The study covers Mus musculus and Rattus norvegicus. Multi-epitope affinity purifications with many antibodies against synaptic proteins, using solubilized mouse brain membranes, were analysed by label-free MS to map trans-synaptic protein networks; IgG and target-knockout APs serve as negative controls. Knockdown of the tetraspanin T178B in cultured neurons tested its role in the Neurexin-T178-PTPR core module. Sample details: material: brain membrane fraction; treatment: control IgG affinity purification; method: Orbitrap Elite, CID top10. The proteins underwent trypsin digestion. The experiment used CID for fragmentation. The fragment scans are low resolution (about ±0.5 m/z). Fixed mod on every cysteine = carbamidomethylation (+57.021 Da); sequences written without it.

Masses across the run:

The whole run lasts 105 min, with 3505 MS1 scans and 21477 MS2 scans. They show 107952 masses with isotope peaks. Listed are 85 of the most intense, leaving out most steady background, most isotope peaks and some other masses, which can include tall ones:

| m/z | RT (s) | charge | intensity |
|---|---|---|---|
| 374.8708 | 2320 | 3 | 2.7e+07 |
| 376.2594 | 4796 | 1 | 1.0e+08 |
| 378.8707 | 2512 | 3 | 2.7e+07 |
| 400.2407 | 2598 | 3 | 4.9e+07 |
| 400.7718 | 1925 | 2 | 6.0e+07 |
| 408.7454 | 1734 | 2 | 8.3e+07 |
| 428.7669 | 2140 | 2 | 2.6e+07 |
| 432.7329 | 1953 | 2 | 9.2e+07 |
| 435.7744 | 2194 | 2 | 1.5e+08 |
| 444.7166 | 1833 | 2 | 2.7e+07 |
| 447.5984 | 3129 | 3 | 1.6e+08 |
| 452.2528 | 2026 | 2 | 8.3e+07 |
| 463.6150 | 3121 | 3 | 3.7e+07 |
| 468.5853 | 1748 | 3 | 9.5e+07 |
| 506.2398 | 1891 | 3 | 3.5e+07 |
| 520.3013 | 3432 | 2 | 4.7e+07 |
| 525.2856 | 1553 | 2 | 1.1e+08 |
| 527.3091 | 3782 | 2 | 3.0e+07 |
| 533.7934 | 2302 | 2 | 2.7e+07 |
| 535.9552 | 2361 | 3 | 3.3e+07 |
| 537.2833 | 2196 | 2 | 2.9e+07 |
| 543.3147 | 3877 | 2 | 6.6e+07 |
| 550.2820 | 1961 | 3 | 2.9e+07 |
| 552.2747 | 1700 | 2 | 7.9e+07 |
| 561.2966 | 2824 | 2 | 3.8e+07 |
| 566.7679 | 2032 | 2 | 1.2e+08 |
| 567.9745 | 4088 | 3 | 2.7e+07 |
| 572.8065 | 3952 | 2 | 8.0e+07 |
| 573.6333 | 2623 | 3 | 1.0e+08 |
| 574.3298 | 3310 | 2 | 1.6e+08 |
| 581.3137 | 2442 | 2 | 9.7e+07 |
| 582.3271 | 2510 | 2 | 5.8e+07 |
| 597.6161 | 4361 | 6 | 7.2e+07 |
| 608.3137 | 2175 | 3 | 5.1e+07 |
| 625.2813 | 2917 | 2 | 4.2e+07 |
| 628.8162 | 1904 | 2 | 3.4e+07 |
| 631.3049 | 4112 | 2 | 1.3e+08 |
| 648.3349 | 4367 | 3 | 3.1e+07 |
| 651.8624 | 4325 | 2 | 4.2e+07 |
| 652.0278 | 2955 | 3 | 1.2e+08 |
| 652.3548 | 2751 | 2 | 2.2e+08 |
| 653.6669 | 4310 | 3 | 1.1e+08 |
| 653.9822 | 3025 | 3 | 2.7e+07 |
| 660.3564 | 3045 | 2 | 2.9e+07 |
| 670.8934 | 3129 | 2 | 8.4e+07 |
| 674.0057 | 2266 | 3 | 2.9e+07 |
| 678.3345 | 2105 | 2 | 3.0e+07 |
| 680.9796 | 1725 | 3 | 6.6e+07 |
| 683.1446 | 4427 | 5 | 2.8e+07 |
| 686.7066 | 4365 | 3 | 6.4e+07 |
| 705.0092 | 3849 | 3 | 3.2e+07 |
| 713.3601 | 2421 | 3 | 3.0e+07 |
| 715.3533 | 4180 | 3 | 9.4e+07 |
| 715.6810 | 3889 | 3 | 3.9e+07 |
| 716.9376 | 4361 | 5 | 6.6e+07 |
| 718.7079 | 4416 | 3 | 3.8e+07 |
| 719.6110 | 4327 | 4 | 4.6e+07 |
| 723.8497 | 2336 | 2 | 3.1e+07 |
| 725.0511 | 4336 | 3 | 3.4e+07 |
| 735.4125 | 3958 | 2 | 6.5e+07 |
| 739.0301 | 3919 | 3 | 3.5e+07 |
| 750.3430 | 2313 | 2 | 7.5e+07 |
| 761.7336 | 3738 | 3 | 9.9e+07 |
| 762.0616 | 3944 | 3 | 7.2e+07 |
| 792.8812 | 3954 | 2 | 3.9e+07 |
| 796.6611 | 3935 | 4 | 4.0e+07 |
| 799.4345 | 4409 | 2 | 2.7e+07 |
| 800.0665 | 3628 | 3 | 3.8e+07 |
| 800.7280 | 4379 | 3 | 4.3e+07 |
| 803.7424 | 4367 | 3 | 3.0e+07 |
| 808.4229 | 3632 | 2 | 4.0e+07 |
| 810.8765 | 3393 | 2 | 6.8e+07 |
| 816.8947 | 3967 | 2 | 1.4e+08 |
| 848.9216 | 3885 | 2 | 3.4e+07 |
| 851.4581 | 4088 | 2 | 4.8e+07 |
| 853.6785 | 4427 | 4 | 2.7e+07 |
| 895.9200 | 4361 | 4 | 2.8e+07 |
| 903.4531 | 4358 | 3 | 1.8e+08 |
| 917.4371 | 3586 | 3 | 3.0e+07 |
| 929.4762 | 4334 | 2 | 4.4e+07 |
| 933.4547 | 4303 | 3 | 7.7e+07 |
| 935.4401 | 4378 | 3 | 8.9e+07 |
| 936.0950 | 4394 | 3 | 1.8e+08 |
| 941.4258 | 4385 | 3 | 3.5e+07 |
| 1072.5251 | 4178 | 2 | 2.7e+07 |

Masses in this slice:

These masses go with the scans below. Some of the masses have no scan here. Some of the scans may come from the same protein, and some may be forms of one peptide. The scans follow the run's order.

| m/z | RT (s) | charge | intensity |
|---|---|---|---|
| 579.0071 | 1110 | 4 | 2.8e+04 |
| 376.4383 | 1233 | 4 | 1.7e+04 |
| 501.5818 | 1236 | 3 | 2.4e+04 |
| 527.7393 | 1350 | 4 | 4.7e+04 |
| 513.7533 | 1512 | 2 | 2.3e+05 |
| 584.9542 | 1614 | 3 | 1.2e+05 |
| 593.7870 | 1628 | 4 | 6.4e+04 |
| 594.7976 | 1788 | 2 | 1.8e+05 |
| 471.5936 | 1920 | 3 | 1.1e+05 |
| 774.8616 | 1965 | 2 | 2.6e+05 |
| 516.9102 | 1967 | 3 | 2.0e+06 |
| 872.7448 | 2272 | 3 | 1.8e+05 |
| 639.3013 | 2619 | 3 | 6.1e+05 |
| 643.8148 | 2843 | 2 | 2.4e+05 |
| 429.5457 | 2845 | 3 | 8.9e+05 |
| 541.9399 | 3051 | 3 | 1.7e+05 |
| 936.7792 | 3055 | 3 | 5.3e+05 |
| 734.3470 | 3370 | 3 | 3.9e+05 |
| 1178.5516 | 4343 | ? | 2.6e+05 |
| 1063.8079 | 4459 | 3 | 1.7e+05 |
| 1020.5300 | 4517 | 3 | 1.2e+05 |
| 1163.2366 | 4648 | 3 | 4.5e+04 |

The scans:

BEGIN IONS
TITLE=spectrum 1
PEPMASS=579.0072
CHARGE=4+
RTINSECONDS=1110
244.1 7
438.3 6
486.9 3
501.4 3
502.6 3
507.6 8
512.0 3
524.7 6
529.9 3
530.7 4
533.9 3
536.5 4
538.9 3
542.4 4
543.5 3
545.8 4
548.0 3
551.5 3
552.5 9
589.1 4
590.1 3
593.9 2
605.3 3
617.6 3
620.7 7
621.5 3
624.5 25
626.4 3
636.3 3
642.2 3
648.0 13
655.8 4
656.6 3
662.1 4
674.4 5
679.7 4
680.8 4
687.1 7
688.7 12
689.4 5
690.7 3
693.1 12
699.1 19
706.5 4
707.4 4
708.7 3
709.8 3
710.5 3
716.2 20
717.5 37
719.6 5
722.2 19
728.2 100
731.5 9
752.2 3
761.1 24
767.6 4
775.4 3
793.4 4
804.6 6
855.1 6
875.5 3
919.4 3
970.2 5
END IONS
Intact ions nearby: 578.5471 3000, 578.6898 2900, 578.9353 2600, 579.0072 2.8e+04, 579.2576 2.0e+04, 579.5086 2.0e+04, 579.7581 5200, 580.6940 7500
What each peak is: 244.1 (y2+); 875.5 (y8+); 624.5 (y11++); 688.7 (y12++); 717.5 (y13++); 761.1 (y14++); 507.6 (y14+++); 855.1 (y16++); 699.1 (y19+++); 728.2 (y20+++); 605.3 (b5+); 793.4 (b7+); 648.0 (b18+++); 693.1 (y19-H2O+++); 722.2 (y20-H2O+++)
Matches:
1. MSEKETSSGEDQESESKAEPK [very high, 99%]

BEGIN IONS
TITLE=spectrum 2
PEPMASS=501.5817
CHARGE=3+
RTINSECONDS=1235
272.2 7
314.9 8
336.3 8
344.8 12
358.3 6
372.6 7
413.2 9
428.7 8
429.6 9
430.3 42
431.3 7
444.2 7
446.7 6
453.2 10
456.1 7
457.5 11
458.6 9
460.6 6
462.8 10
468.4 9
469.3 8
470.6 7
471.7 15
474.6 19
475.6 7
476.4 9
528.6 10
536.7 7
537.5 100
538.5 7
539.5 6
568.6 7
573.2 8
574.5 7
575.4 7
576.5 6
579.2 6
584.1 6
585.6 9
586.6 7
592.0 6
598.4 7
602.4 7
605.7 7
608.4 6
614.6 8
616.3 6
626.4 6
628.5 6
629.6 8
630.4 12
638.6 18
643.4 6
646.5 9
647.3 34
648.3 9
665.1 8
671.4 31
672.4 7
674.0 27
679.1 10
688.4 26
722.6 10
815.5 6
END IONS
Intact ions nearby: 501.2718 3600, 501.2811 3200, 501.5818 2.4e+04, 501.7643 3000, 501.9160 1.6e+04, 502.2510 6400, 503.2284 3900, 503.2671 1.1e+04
What each peak is: 272.2 (y2+); 688.4 (y5+); 344.8 (y5++); 457.5 (y8++); 537.5 (y9++); 638.6 (y11++); 674.0 (y12++); 430.3 (b4+); 647.3 (b6+); 815.5 (b8+); 671.4 (y5-NH3+); 413.2 (b4-NH3+); 431.3 (b4+ isotope); 648.3 (b6+ isotope); 672.4 (y5-NH3+ isotope)
Matches:
1. RASDCGPAPYRPR [very high, 99%]

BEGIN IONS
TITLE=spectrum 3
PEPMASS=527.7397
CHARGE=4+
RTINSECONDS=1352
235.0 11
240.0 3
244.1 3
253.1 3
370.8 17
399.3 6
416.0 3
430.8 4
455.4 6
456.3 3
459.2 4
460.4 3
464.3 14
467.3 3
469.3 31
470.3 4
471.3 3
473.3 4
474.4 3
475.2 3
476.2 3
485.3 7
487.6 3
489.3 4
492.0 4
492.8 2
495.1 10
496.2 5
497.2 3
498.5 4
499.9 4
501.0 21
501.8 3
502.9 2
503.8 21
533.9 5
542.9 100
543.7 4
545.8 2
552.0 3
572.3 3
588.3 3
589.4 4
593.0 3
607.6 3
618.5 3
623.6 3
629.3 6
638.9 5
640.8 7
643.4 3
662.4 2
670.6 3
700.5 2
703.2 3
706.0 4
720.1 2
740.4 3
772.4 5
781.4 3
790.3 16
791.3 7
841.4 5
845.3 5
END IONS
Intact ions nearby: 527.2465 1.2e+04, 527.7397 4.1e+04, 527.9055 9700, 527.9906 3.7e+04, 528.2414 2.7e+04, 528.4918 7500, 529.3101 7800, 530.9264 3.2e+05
What each peak is: 244.1 (y2+); 473.3 (y5+); 588.3 (y6+); 790.3 (y8+); 464.3 (y9++); 240.0 (b2+); 542.9 (b10++); 469.3 (b13+++); 503.8 (y10-H2O++); 495.1 (b5-H2O+); 791.3 (y8+ isotope)
Matches:
1. [Gln->pyro-Glu]-QKSEGGVYHDPHSDDGTAPK [very high, 99%]

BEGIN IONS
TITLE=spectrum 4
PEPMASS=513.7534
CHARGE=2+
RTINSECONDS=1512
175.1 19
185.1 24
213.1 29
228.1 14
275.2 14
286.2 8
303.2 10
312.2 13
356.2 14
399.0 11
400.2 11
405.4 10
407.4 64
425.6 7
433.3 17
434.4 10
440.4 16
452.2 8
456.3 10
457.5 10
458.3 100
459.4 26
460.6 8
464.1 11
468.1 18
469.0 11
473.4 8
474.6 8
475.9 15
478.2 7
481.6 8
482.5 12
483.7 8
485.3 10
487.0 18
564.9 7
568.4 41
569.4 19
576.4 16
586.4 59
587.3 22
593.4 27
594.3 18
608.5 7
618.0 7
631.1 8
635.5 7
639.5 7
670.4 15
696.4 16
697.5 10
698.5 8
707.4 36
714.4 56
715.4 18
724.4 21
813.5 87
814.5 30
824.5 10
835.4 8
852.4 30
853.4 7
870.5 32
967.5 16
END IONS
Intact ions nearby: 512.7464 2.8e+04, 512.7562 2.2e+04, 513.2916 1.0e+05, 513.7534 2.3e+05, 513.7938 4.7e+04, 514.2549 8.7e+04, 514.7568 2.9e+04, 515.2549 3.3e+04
What each peak is: 175.1 (y1+); 594.3 (y4+); 707.4 (y5+); 870.5 (y6+); 433.3 (b3+); 593.4 (b4+); 724.4 (b5+); 852.4 (b6+); 286.2 (y2-NH3+); 576.4 (b4-NH3+); 835.4 (b6-NH3+); 405.4 (a3+); 696.4 (a5+); 303.2 (b2-NH3+ or y2+)
Matches:
1. RYLCMQR [very high, 99%]

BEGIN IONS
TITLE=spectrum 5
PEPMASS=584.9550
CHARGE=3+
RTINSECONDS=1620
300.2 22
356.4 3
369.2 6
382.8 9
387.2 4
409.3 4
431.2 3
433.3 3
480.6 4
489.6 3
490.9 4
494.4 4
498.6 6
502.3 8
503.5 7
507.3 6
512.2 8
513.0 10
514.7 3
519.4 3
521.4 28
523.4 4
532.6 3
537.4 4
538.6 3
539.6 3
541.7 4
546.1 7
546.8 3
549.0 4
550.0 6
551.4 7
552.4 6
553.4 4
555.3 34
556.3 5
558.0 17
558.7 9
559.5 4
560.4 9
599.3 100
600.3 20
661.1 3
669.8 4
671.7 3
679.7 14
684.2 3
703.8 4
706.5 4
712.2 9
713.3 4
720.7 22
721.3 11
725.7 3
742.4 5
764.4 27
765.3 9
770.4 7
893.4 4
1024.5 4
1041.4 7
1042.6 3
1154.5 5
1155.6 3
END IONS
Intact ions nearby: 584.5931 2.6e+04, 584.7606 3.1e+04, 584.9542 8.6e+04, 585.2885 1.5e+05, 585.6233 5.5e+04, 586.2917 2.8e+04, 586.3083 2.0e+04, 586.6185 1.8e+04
What each peak is: 431.2 (y3+); 502.3 (y4+); 599.3 (y5+); 300.2 (y5++); 712.2 (y6+); 558.7 (y9++); 679.7 (y12++); 494.4 (b5+); 551.4 (b6+); 1041.4 (b10+); 521.4 (b10++); 1154.5 (b11+); 512.2 (b10-H2O++); 600.3 (y5+ isotope); 713.3 (y6+ isotope); 1042.6 (b10+ isotope); 1155.6 (b11+ isotope)
Matches:
1. IHSGVGSCENIPAQQR [very high, 99%]

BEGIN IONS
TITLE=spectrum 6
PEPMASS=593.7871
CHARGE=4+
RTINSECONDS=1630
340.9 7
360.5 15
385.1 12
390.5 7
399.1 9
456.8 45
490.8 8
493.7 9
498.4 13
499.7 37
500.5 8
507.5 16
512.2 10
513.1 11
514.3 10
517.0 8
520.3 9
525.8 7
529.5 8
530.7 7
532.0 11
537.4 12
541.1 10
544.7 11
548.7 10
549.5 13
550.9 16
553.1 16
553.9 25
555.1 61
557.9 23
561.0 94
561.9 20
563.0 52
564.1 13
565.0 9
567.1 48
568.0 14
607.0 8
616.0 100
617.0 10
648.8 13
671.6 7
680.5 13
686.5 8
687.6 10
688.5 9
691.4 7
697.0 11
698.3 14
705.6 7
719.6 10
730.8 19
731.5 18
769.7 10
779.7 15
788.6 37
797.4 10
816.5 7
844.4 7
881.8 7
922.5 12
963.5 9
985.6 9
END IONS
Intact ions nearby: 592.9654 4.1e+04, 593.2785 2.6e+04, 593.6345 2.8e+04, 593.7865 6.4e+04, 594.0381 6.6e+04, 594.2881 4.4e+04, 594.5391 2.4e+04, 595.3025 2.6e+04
What each peak is: 719.6 (y6+); 963.5 (y8+); 567.1 (y10++); 616.0 (y11++); 730.8 (y13++); 788.6 (y14++); 881.8 (y16++); 698.3 (b6+); 797.4 (b7+); 456.8 (b8++); 648.8 (b12++); 705.6 (b13++); 816.5 (y7-H2O+); 563.0 (b10-H2O++); 680.5 (y12++ or b6-H2O+)
Matches:
1. HRETSSVDTEPGLEDSKEEVK [very high, 99%]

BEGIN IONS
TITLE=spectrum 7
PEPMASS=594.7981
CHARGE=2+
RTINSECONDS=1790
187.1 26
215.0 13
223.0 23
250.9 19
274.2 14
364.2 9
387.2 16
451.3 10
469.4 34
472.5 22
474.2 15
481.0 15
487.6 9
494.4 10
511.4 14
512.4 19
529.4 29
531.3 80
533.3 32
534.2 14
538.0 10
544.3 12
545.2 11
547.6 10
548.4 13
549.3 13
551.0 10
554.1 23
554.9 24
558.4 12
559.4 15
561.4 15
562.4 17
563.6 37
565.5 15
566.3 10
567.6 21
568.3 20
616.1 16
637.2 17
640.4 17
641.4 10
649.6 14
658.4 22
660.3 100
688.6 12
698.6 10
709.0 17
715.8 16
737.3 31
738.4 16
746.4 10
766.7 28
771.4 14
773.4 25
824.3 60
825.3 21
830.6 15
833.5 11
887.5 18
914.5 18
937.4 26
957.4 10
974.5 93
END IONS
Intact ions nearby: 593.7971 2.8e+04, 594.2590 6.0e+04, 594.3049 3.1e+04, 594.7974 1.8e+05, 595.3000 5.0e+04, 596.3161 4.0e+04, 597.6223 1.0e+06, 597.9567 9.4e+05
What each peak is: 474.2 (y5+); 531.3 (y6+); 660.3 (y7+); 529.4 (b4+); 658.4 (b5+); 957.4 (b9+); 511.4 (b4-H2O+); 512.4 (b4-NH3+)
Matches:
1. WREGEGGKGGR [high, 90%]

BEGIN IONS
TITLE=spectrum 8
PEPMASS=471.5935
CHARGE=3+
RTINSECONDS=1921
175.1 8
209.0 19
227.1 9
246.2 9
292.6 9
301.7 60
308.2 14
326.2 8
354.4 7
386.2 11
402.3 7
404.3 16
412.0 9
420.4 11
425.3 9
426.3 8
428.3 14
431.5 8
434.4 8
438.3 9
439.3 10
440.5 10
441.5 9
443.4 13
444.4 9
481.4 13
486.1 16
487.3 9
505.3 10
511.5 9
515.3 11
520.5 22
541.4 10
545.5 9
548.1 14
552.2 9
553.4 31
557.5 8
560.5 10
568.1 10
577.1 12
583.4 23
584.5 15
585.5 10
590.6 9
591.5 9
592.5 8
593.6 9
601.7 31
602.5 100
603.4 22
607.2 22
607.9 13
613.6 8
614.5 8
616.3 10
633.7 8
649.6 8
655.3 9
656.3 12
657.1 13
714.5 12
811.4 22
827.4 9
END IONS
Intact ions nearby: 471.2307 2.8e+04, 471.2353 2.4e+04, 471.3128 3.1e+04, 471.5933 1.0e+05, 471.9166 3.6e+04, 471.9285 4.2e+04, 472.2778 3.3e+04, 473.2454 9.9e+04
What each peak is: 175.1 (y1+); 404.3 (y3+); 505.3 (y4+); 602.5 (y5+); 301.7 (y5++); 553.4 (y9++); 402.3 (y10+++); 308.2 (b3+); 583.4 (b5+); 811.4 (b7+); 603.4 (y5+ isotope)
Matches:
1. AHVFQIDPTTKR [very high, 99%]

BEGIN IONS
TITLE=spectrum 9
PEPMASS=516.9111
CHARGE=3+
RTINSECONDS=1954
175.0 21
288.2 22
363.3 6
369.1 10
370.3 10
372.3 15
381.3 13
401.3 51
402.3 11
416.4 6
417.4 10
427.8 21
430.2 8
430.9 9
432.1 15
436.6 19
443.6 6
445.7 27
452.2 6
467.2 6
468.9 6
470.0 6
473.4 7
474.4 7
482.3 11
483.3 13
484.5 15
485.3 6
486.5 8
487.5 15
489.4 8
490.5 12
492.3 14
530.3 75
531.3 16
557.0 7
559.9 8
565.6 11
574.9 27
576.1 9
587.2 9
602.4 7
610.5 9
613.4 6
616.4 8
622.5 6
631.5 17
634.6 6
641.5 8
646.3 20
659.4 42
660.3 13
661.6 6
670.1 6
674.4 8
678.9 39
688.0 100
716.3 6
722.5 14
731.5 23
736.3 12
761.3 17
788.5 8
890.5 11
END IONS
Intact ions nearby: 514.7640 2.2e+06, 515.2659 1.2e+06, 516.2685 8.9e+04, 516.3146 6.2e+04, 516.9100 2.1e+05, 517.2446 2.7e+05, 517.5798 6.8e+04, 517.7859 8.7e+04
What each peak is: 288.2 (y2+); 401.3 (y3+); 530.3 (y4+); 659.4 (y5+); 788.5 (y6+); 452.2 (y7++); 731.5 (y12++); 646.3 (b6+); 761.3 (b7+); 381.3 (b7++); 445.7 (b8++); 574.9 (b10++); 631.5 (b11++); 722.5 (y12-H2O++); 372.3 (b7-H2O++); 436.6 (b8-H2O++); 175.0 (b2+ or y1+); 678.9 (b12-H2O++ or y11-H2O++); 688.0 (y11++ or b12++); 402.3 (y3+ isotope); 531.3 (y4+ isotope); 660.3 (y5+ isotope)
Matches:
1. SSGREEDEEELLR [very high, 99%]

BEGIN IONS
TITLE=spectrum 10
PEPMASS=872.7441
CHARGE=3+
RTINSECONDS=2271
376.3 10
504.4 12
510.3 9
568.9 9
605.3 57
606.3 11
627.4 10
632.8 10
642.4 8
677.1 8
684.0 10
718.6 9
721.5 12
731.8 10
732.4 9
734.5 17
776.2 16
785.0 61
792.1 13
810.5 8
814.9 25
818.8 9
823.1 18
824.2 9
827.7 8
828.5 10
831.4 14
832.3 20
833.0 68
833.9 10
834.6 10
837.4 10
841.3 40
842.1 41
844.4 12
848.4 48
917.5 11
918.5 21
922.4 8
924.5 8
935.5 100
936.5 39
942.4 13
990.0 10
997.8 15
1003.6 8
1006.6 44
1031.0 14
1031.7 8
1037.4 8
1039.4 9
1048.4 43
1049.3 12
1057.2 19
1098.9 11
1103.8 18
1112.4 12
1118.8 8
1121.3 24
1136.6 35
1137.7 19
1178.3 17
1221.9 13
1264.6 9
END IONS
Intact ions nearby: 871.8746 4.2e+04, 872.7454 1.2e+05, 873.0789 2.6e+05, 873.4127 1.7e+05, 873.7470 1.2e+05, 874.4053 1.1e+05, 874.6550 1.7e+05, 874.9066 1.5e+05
What each peak is: 376.3 (y3+); 504.4 (y4+); 605.3 (y5+); 734.5 (y6+); 848.4 (y7+); 935.5 (y8+); 1264.6 (y11+); 632.8 (y11++); 721.5 (b7+); 1037.4 (b10+); 1136.6 (b11+); 568.9 (b11++); 677.1 (b13++); 785.0 (b15++); 841.3 (b16++); 1006.6 (b19++); 1057.2 (b20++); 1121.3 (b21++); 1178.3 (b22++); 1221.9 (b23++); 831.4 (y7-NH3+); 718.6 (b14-H2O++); 1048.4 (y9+ or b20-H2O++); 606.3 (y5+ isotope); 936.5 (y8+ isotope); 1137.7 (b11+ isotope)
Matches:
1. ALHTAQVSDNVSETDISNETQNSR [very high, 99%]

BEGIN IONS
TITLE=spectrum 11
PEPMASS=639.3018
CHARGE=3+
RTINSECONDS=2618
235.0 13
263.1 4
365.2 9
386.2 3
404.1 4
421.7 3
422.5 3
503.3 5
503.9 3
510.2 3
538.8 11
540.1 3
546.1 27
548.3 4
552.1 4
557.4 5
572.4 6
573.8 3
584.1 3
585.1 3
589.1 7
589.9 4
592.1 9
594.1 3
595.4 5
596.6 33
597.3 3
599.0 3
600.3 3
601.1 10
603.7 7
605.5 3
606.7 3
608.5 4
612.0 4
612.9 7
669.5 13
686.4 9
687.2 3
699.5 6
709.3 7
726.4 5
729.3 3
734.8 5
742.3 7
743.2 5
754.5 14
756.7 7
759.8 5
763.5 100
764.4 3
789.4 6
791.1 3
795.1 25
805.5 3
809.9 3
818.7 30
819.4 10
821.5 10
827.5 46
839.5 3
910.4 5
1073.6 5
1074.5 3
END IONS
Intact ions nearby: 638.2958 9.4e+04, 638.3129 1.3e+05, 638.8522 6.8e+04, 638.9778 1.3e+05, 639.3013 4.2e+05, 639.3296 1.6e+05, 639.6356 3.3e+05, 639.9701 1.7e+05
What each peak is: 404.1 (y3+); 612.9 (y9++); 669.5 (y10++); 734.8 (y11++); 763.5 (y12++); 827.5 (y13++); 601.1 (y14+++); 263.1 (b2+); 699.5 (b11++); 386.2 (y3-H2O+); 754.5 (y12-H2O++); 546.1 (y13-H2O+++); 235.0 (a2+); 821.5 (b13++ or b7+)
Matches:
1. DFQGMLEYKREDEQK [very high, 99%]

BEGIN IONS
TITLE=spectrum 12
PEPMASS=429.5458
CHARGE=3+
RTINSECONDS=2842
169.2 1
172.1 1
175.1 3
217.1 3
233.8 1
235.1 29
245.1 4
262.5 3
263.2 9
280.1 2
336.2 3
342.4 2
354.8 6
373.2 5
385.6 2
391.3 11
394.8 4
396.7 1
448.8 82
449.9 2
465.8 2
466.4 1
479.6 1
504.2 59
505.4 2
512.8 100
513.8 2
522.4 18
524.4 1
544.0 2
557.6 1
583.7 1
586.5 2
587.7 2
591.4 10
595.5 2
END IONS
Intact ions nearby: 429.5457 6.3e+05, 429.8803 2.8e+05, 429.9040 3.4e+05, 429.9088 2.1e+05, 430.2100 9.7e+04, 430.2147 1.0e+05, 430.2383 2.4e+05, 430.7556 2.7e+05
Against scan 11, this peptide measures about 629.27 Da lighter. Recurring here: that scan's b2+. Shifted by that mass, divided by the ion's charge: scan 11's y10++ to 354.8 (y5++ here), y12++ to 448.8 (y7++ here), y13++ to 512.8 (y8++ here).
What each peak is: 175.1 (y1+); 354.8 (y5++); 448.8 (y7++); 512.8 (y8++); 342.4 (y8+++); 263.2 (b2+); 245.1 (b2-H2O+); 373.2 (b3-H2O+); 235.1 (a2+); 391.3 (b3+ or y9+++)
Matches:
1. DFQGMLEYKR [very high, 99%]

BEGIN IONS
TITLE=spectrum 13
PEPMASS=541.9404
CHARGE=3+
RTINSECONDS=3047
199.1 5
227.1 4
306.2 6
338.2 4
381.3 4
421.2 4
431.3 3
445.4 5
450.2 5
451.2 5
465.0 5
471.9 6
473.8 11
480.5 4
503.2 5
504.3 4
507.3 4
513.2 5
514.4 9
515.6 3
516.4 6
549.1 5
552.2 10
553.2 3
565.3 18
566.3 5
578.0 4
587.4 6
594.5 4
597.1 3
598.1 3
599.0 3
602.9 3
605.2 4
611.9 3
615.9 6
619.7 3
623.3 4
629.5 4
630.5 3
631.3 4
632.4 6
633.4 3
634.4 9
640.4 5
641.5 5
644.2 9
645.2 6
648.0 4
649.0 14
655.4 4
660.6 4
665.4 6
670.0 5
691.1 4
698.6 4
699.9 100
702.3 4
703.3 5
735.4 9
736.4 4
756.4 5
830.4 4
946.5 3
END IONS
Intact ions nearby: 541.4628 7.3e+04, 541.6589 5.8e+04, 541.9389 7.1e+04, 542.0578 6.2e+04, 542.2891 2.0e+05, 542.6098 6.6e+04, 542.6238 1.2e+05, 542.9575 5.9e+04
What each peak is: 338.2 (y2+); 565.3 (y4+); 735.4 (y6+); 450.2 (b3+); 946.5 (b8+); 473.8 (b8++); 644.2 (b11++); 566.3 (y4+ isotope); 736.4 (y6+ isotope)
Matches:
1. [Formyl]-HFHVPDQGINIYR [low, 55%]

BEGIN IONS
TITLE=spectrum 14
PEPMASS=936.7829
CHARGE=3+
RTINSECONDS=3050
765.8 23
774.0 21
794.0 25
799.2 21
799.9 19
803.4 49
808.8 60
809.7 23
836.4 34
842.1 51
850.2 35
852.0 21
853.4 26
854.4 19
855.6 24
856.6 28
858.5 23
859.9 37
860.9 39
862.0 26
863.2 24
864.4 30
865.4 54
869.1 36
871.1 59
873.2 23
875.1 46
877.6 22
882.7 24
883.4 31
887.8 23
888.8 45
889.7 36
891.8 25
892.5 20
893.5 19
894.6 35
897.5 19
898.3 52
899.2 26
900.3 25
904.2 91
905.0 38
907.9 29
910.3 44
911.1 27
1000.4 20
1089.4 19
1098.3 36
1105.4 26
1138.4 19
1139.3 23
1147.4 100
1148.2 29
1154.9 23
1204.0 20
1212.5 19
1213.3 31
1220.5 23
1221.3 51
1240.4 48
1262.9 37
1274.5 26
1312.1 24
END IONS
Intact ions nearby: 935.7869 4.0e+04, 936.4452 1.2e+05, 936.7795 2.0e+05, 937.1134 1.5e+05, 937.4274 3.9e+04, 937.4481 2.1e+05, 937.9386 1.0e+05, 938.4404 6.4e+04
What each peak is: -
Matches: unidentified

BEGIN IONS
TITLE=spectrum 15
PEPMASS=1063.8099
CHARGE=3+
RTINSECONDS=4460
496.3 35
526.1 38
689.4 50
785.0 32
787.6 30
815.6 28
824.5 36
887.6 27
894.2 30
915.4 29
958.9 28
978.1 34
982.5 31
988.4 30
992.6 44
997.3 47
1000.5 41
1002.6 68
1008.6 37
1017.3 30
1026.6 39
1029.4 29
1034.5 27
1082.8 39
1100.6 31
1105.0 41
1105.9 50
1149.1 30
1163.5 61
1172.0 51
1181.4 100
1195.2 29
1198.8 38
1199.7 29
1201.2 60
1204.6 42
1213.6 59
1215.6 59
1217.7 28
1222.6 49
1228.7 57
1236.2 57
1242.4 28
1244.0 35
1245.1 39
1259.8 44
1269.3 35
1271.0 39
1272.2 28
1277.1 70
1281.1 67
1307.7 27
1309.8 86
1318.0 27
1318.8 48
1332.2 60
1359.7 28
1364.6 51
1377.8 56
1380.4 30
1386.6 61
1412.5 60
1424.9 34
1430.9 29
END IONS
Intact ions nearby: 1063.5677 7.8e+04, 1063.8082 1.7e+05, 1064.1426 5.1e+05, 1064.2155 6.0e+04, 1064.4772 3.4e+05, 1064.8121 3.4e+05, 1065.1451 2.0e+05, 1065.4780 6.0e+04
What each peak is: -
Matches: no reliable match

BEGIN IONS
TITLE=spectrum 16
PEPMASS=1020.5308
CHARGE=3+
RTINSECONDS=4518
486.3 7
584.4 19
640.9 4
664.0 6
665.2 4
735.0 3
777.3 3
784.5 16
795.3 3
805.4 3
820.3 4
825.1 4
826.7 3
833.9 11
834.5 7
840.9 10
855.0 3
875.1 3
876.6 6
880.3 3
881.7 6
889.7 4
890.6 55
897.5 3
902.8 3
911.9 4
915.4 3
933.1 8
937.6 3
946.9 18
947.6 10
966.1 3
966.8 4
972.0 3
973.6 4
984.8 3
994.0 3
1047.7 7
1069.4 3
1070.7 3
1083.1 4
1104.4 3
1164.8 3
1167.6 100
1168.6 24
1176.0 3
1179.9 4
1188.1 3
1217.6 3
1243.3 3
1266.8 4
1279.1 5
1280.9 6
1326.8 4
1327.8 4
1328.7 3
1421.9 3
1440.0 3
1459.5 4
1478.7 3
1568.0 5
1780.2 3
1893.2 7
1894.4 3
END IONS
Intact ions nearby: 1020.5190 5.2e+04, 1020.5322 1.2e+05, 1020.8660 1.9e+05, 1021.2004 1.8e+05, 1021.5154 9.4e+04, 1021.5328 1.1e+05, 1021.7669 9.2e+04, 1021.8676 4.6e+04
What each peak is: 973.6 (y8+); 1070.7 (y9+); 1167.6 (y10+); 1280.9 (y11+); 735.0 (b13++); 1568.0 (b14+); 784.5 (b14++); 840.9 (b15++); 1780.2 (b16+); 890.6 (b16++); 1893.2 (b17+); 946.9 (b17++); 584.4 (y5-NH3+ or y10++); 1168.6 (y10+ isotope); 1894.4 (b17+ isotope)
Matches:
1. HDLIAGIDEFLDEVIVLPPGEWDPTIR [high, 90%]

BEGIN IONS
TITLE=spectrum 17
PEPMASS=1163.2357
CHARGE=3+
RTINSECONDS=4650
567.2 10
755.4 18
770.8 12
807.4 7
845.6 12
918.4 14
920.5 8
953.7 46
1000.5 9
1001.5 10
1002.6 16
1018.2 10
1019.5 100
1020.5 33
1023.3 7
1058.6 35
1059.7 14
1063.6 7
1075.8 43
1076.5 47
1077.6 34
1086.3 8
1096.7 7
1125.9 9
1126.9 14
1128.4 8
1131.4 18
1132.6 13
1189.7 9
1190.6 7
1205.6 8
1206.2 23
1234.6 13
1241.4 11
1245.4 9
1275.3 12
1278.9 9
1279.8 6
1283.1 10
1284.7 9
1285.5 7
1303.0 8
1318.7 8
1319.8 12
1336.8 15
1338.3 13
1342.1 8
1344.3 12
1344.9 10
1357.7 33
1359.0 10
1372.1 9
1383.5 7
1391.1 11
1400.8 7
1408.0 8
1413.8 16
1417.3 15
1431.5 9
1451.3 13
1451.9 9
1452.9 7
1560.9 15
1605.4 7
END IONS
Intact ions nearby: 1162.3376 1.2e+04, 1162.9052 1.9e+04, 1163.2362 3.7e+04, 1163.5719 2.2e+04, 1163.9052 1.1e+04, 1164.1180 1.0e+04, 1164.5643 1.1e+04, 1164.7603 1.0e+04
What each peak is: 567.2 (y5+); 755.4 (y7+); 918.4 (y8+); 1019.5 (y9+); 1076.5 (y10+); 1189.7 (y11+); 1128.4 (y20++); 1075.8 (b19++); 1206.2 (b21++); 1285.5 (b23++); 1417.3 (b25++); 1605.4 (b29++); 1001.5 (y9-H2O+); 1451.9 (b26-H2O++); 1560.9 (b28-H2O++); 1234.6 (b22++ or y22++); 1357.7 (y24++ or b24-H2O++); 1077.6 (y10+ isotope); 1190.6 (y11+ isotope)
Matches:
1. LVGN[Deamidated]NCDFVPDITLMSFILFLGTYTSSMAMK via the M+1 peak [low, 40%]
2. LVGNN[Deamidated]CDFVPDITLMSFILFLGTYTSSMAMK via the M+1 peak [low, 40%]
3. LVGNNCDFVPDITLMSFILFLGTYTSSMAMK via the M+2 peak [very low, 10%]
A deamidated peptide is hard to tell from a heavier isotope of the unmodified one.

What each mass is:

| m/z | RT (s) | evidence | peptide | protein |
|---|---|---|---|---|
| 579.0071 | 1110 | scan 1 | MSEKETSSGEDQESESKAEPK | Myrip |
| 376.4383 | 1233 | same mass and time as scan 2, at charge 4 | RASDCGPAPYRPR | Sh2d5 |
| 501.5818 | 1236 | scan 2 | RASDCGPAPYRPR | Sh2d5 |
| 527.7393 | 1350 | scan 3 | [Gln->pyro-Glu]-QKSEGGVYHDPHSDDGTAPK | Cdkl5 |
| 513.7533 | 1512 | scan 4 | RYLCMQR | Myo5a |
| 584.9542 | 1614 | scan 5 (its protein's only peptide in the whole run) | IHSGVGSCENIPAQQR | Ksr2 (rests on one peptide) |
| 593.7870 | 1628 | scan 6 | HRETSSVDTEPGLEDSKEEVK | Ahi1 |
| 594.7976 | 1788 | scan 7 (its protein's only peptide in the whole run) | WREGEGGKGGR | Cfap90 (rests on one peptide) |
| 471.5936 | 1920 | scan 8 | AHVFQIDPTTKR | Homer3 |
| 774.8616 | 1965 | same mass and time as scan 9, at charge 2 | SSGREEDEEELLR | Ablim1 |
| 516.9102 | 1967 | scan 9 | SSGREEDEEELLR | Ablim1 |
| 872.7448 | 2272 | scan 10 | ALHTAQVSDNVSETDISNETQNSR | Myrip |
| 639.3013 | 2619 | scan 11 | DFQGMLEYKREDEQK | Myo5a |
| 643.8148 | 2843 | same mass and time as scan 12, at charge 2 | DFQGMLEYKR | Myo5a |
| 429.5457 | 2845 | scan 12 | DFQGMLEYKR | Myo5a |
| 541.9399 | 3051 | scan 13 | [Formyl]-HFHVPDQGINIYR (uncertain) | Ablim1, if the peptide is right |
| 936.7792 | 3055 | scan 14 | unknown | - |
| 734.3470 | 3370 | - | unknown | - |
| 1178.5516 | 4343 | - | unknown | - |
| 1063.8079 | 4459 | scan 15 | unknown | - |
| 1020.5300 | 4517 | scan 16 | HDLIAGIDEFLDEVIVLPPGEWDPTIR | Slc4a4 |
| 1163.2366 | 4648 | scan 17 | LVGN[Deamidated]NCDFVPDITLMSFILFLGTYTSSMAMK via the M+1 peak (uncertain) | Slc4a4 |

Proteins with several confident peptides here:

- Scans 1 and 10: 2 peptides of Rab effector MyRIP (Myrip, Q8K3I4, Mus musculus). These scans cover residues 547-570 and 591-611 of its 856 residues.
- Scans 4, 11 and 12: 3 peptides of Unconventional myosin-Va (Myo5a, Q99104, Mus musculus). These scans cover residues 785-791 and 1470-1484 of its 1853 residues.
- Scans 16 and 17: 2 peptides of Electrogenic sodium bicarbonate cotransporter 1 (Slc4a4, O88343, Mus musculus). These scans cover residues 364-390 and 681-711 of its 1079 residues.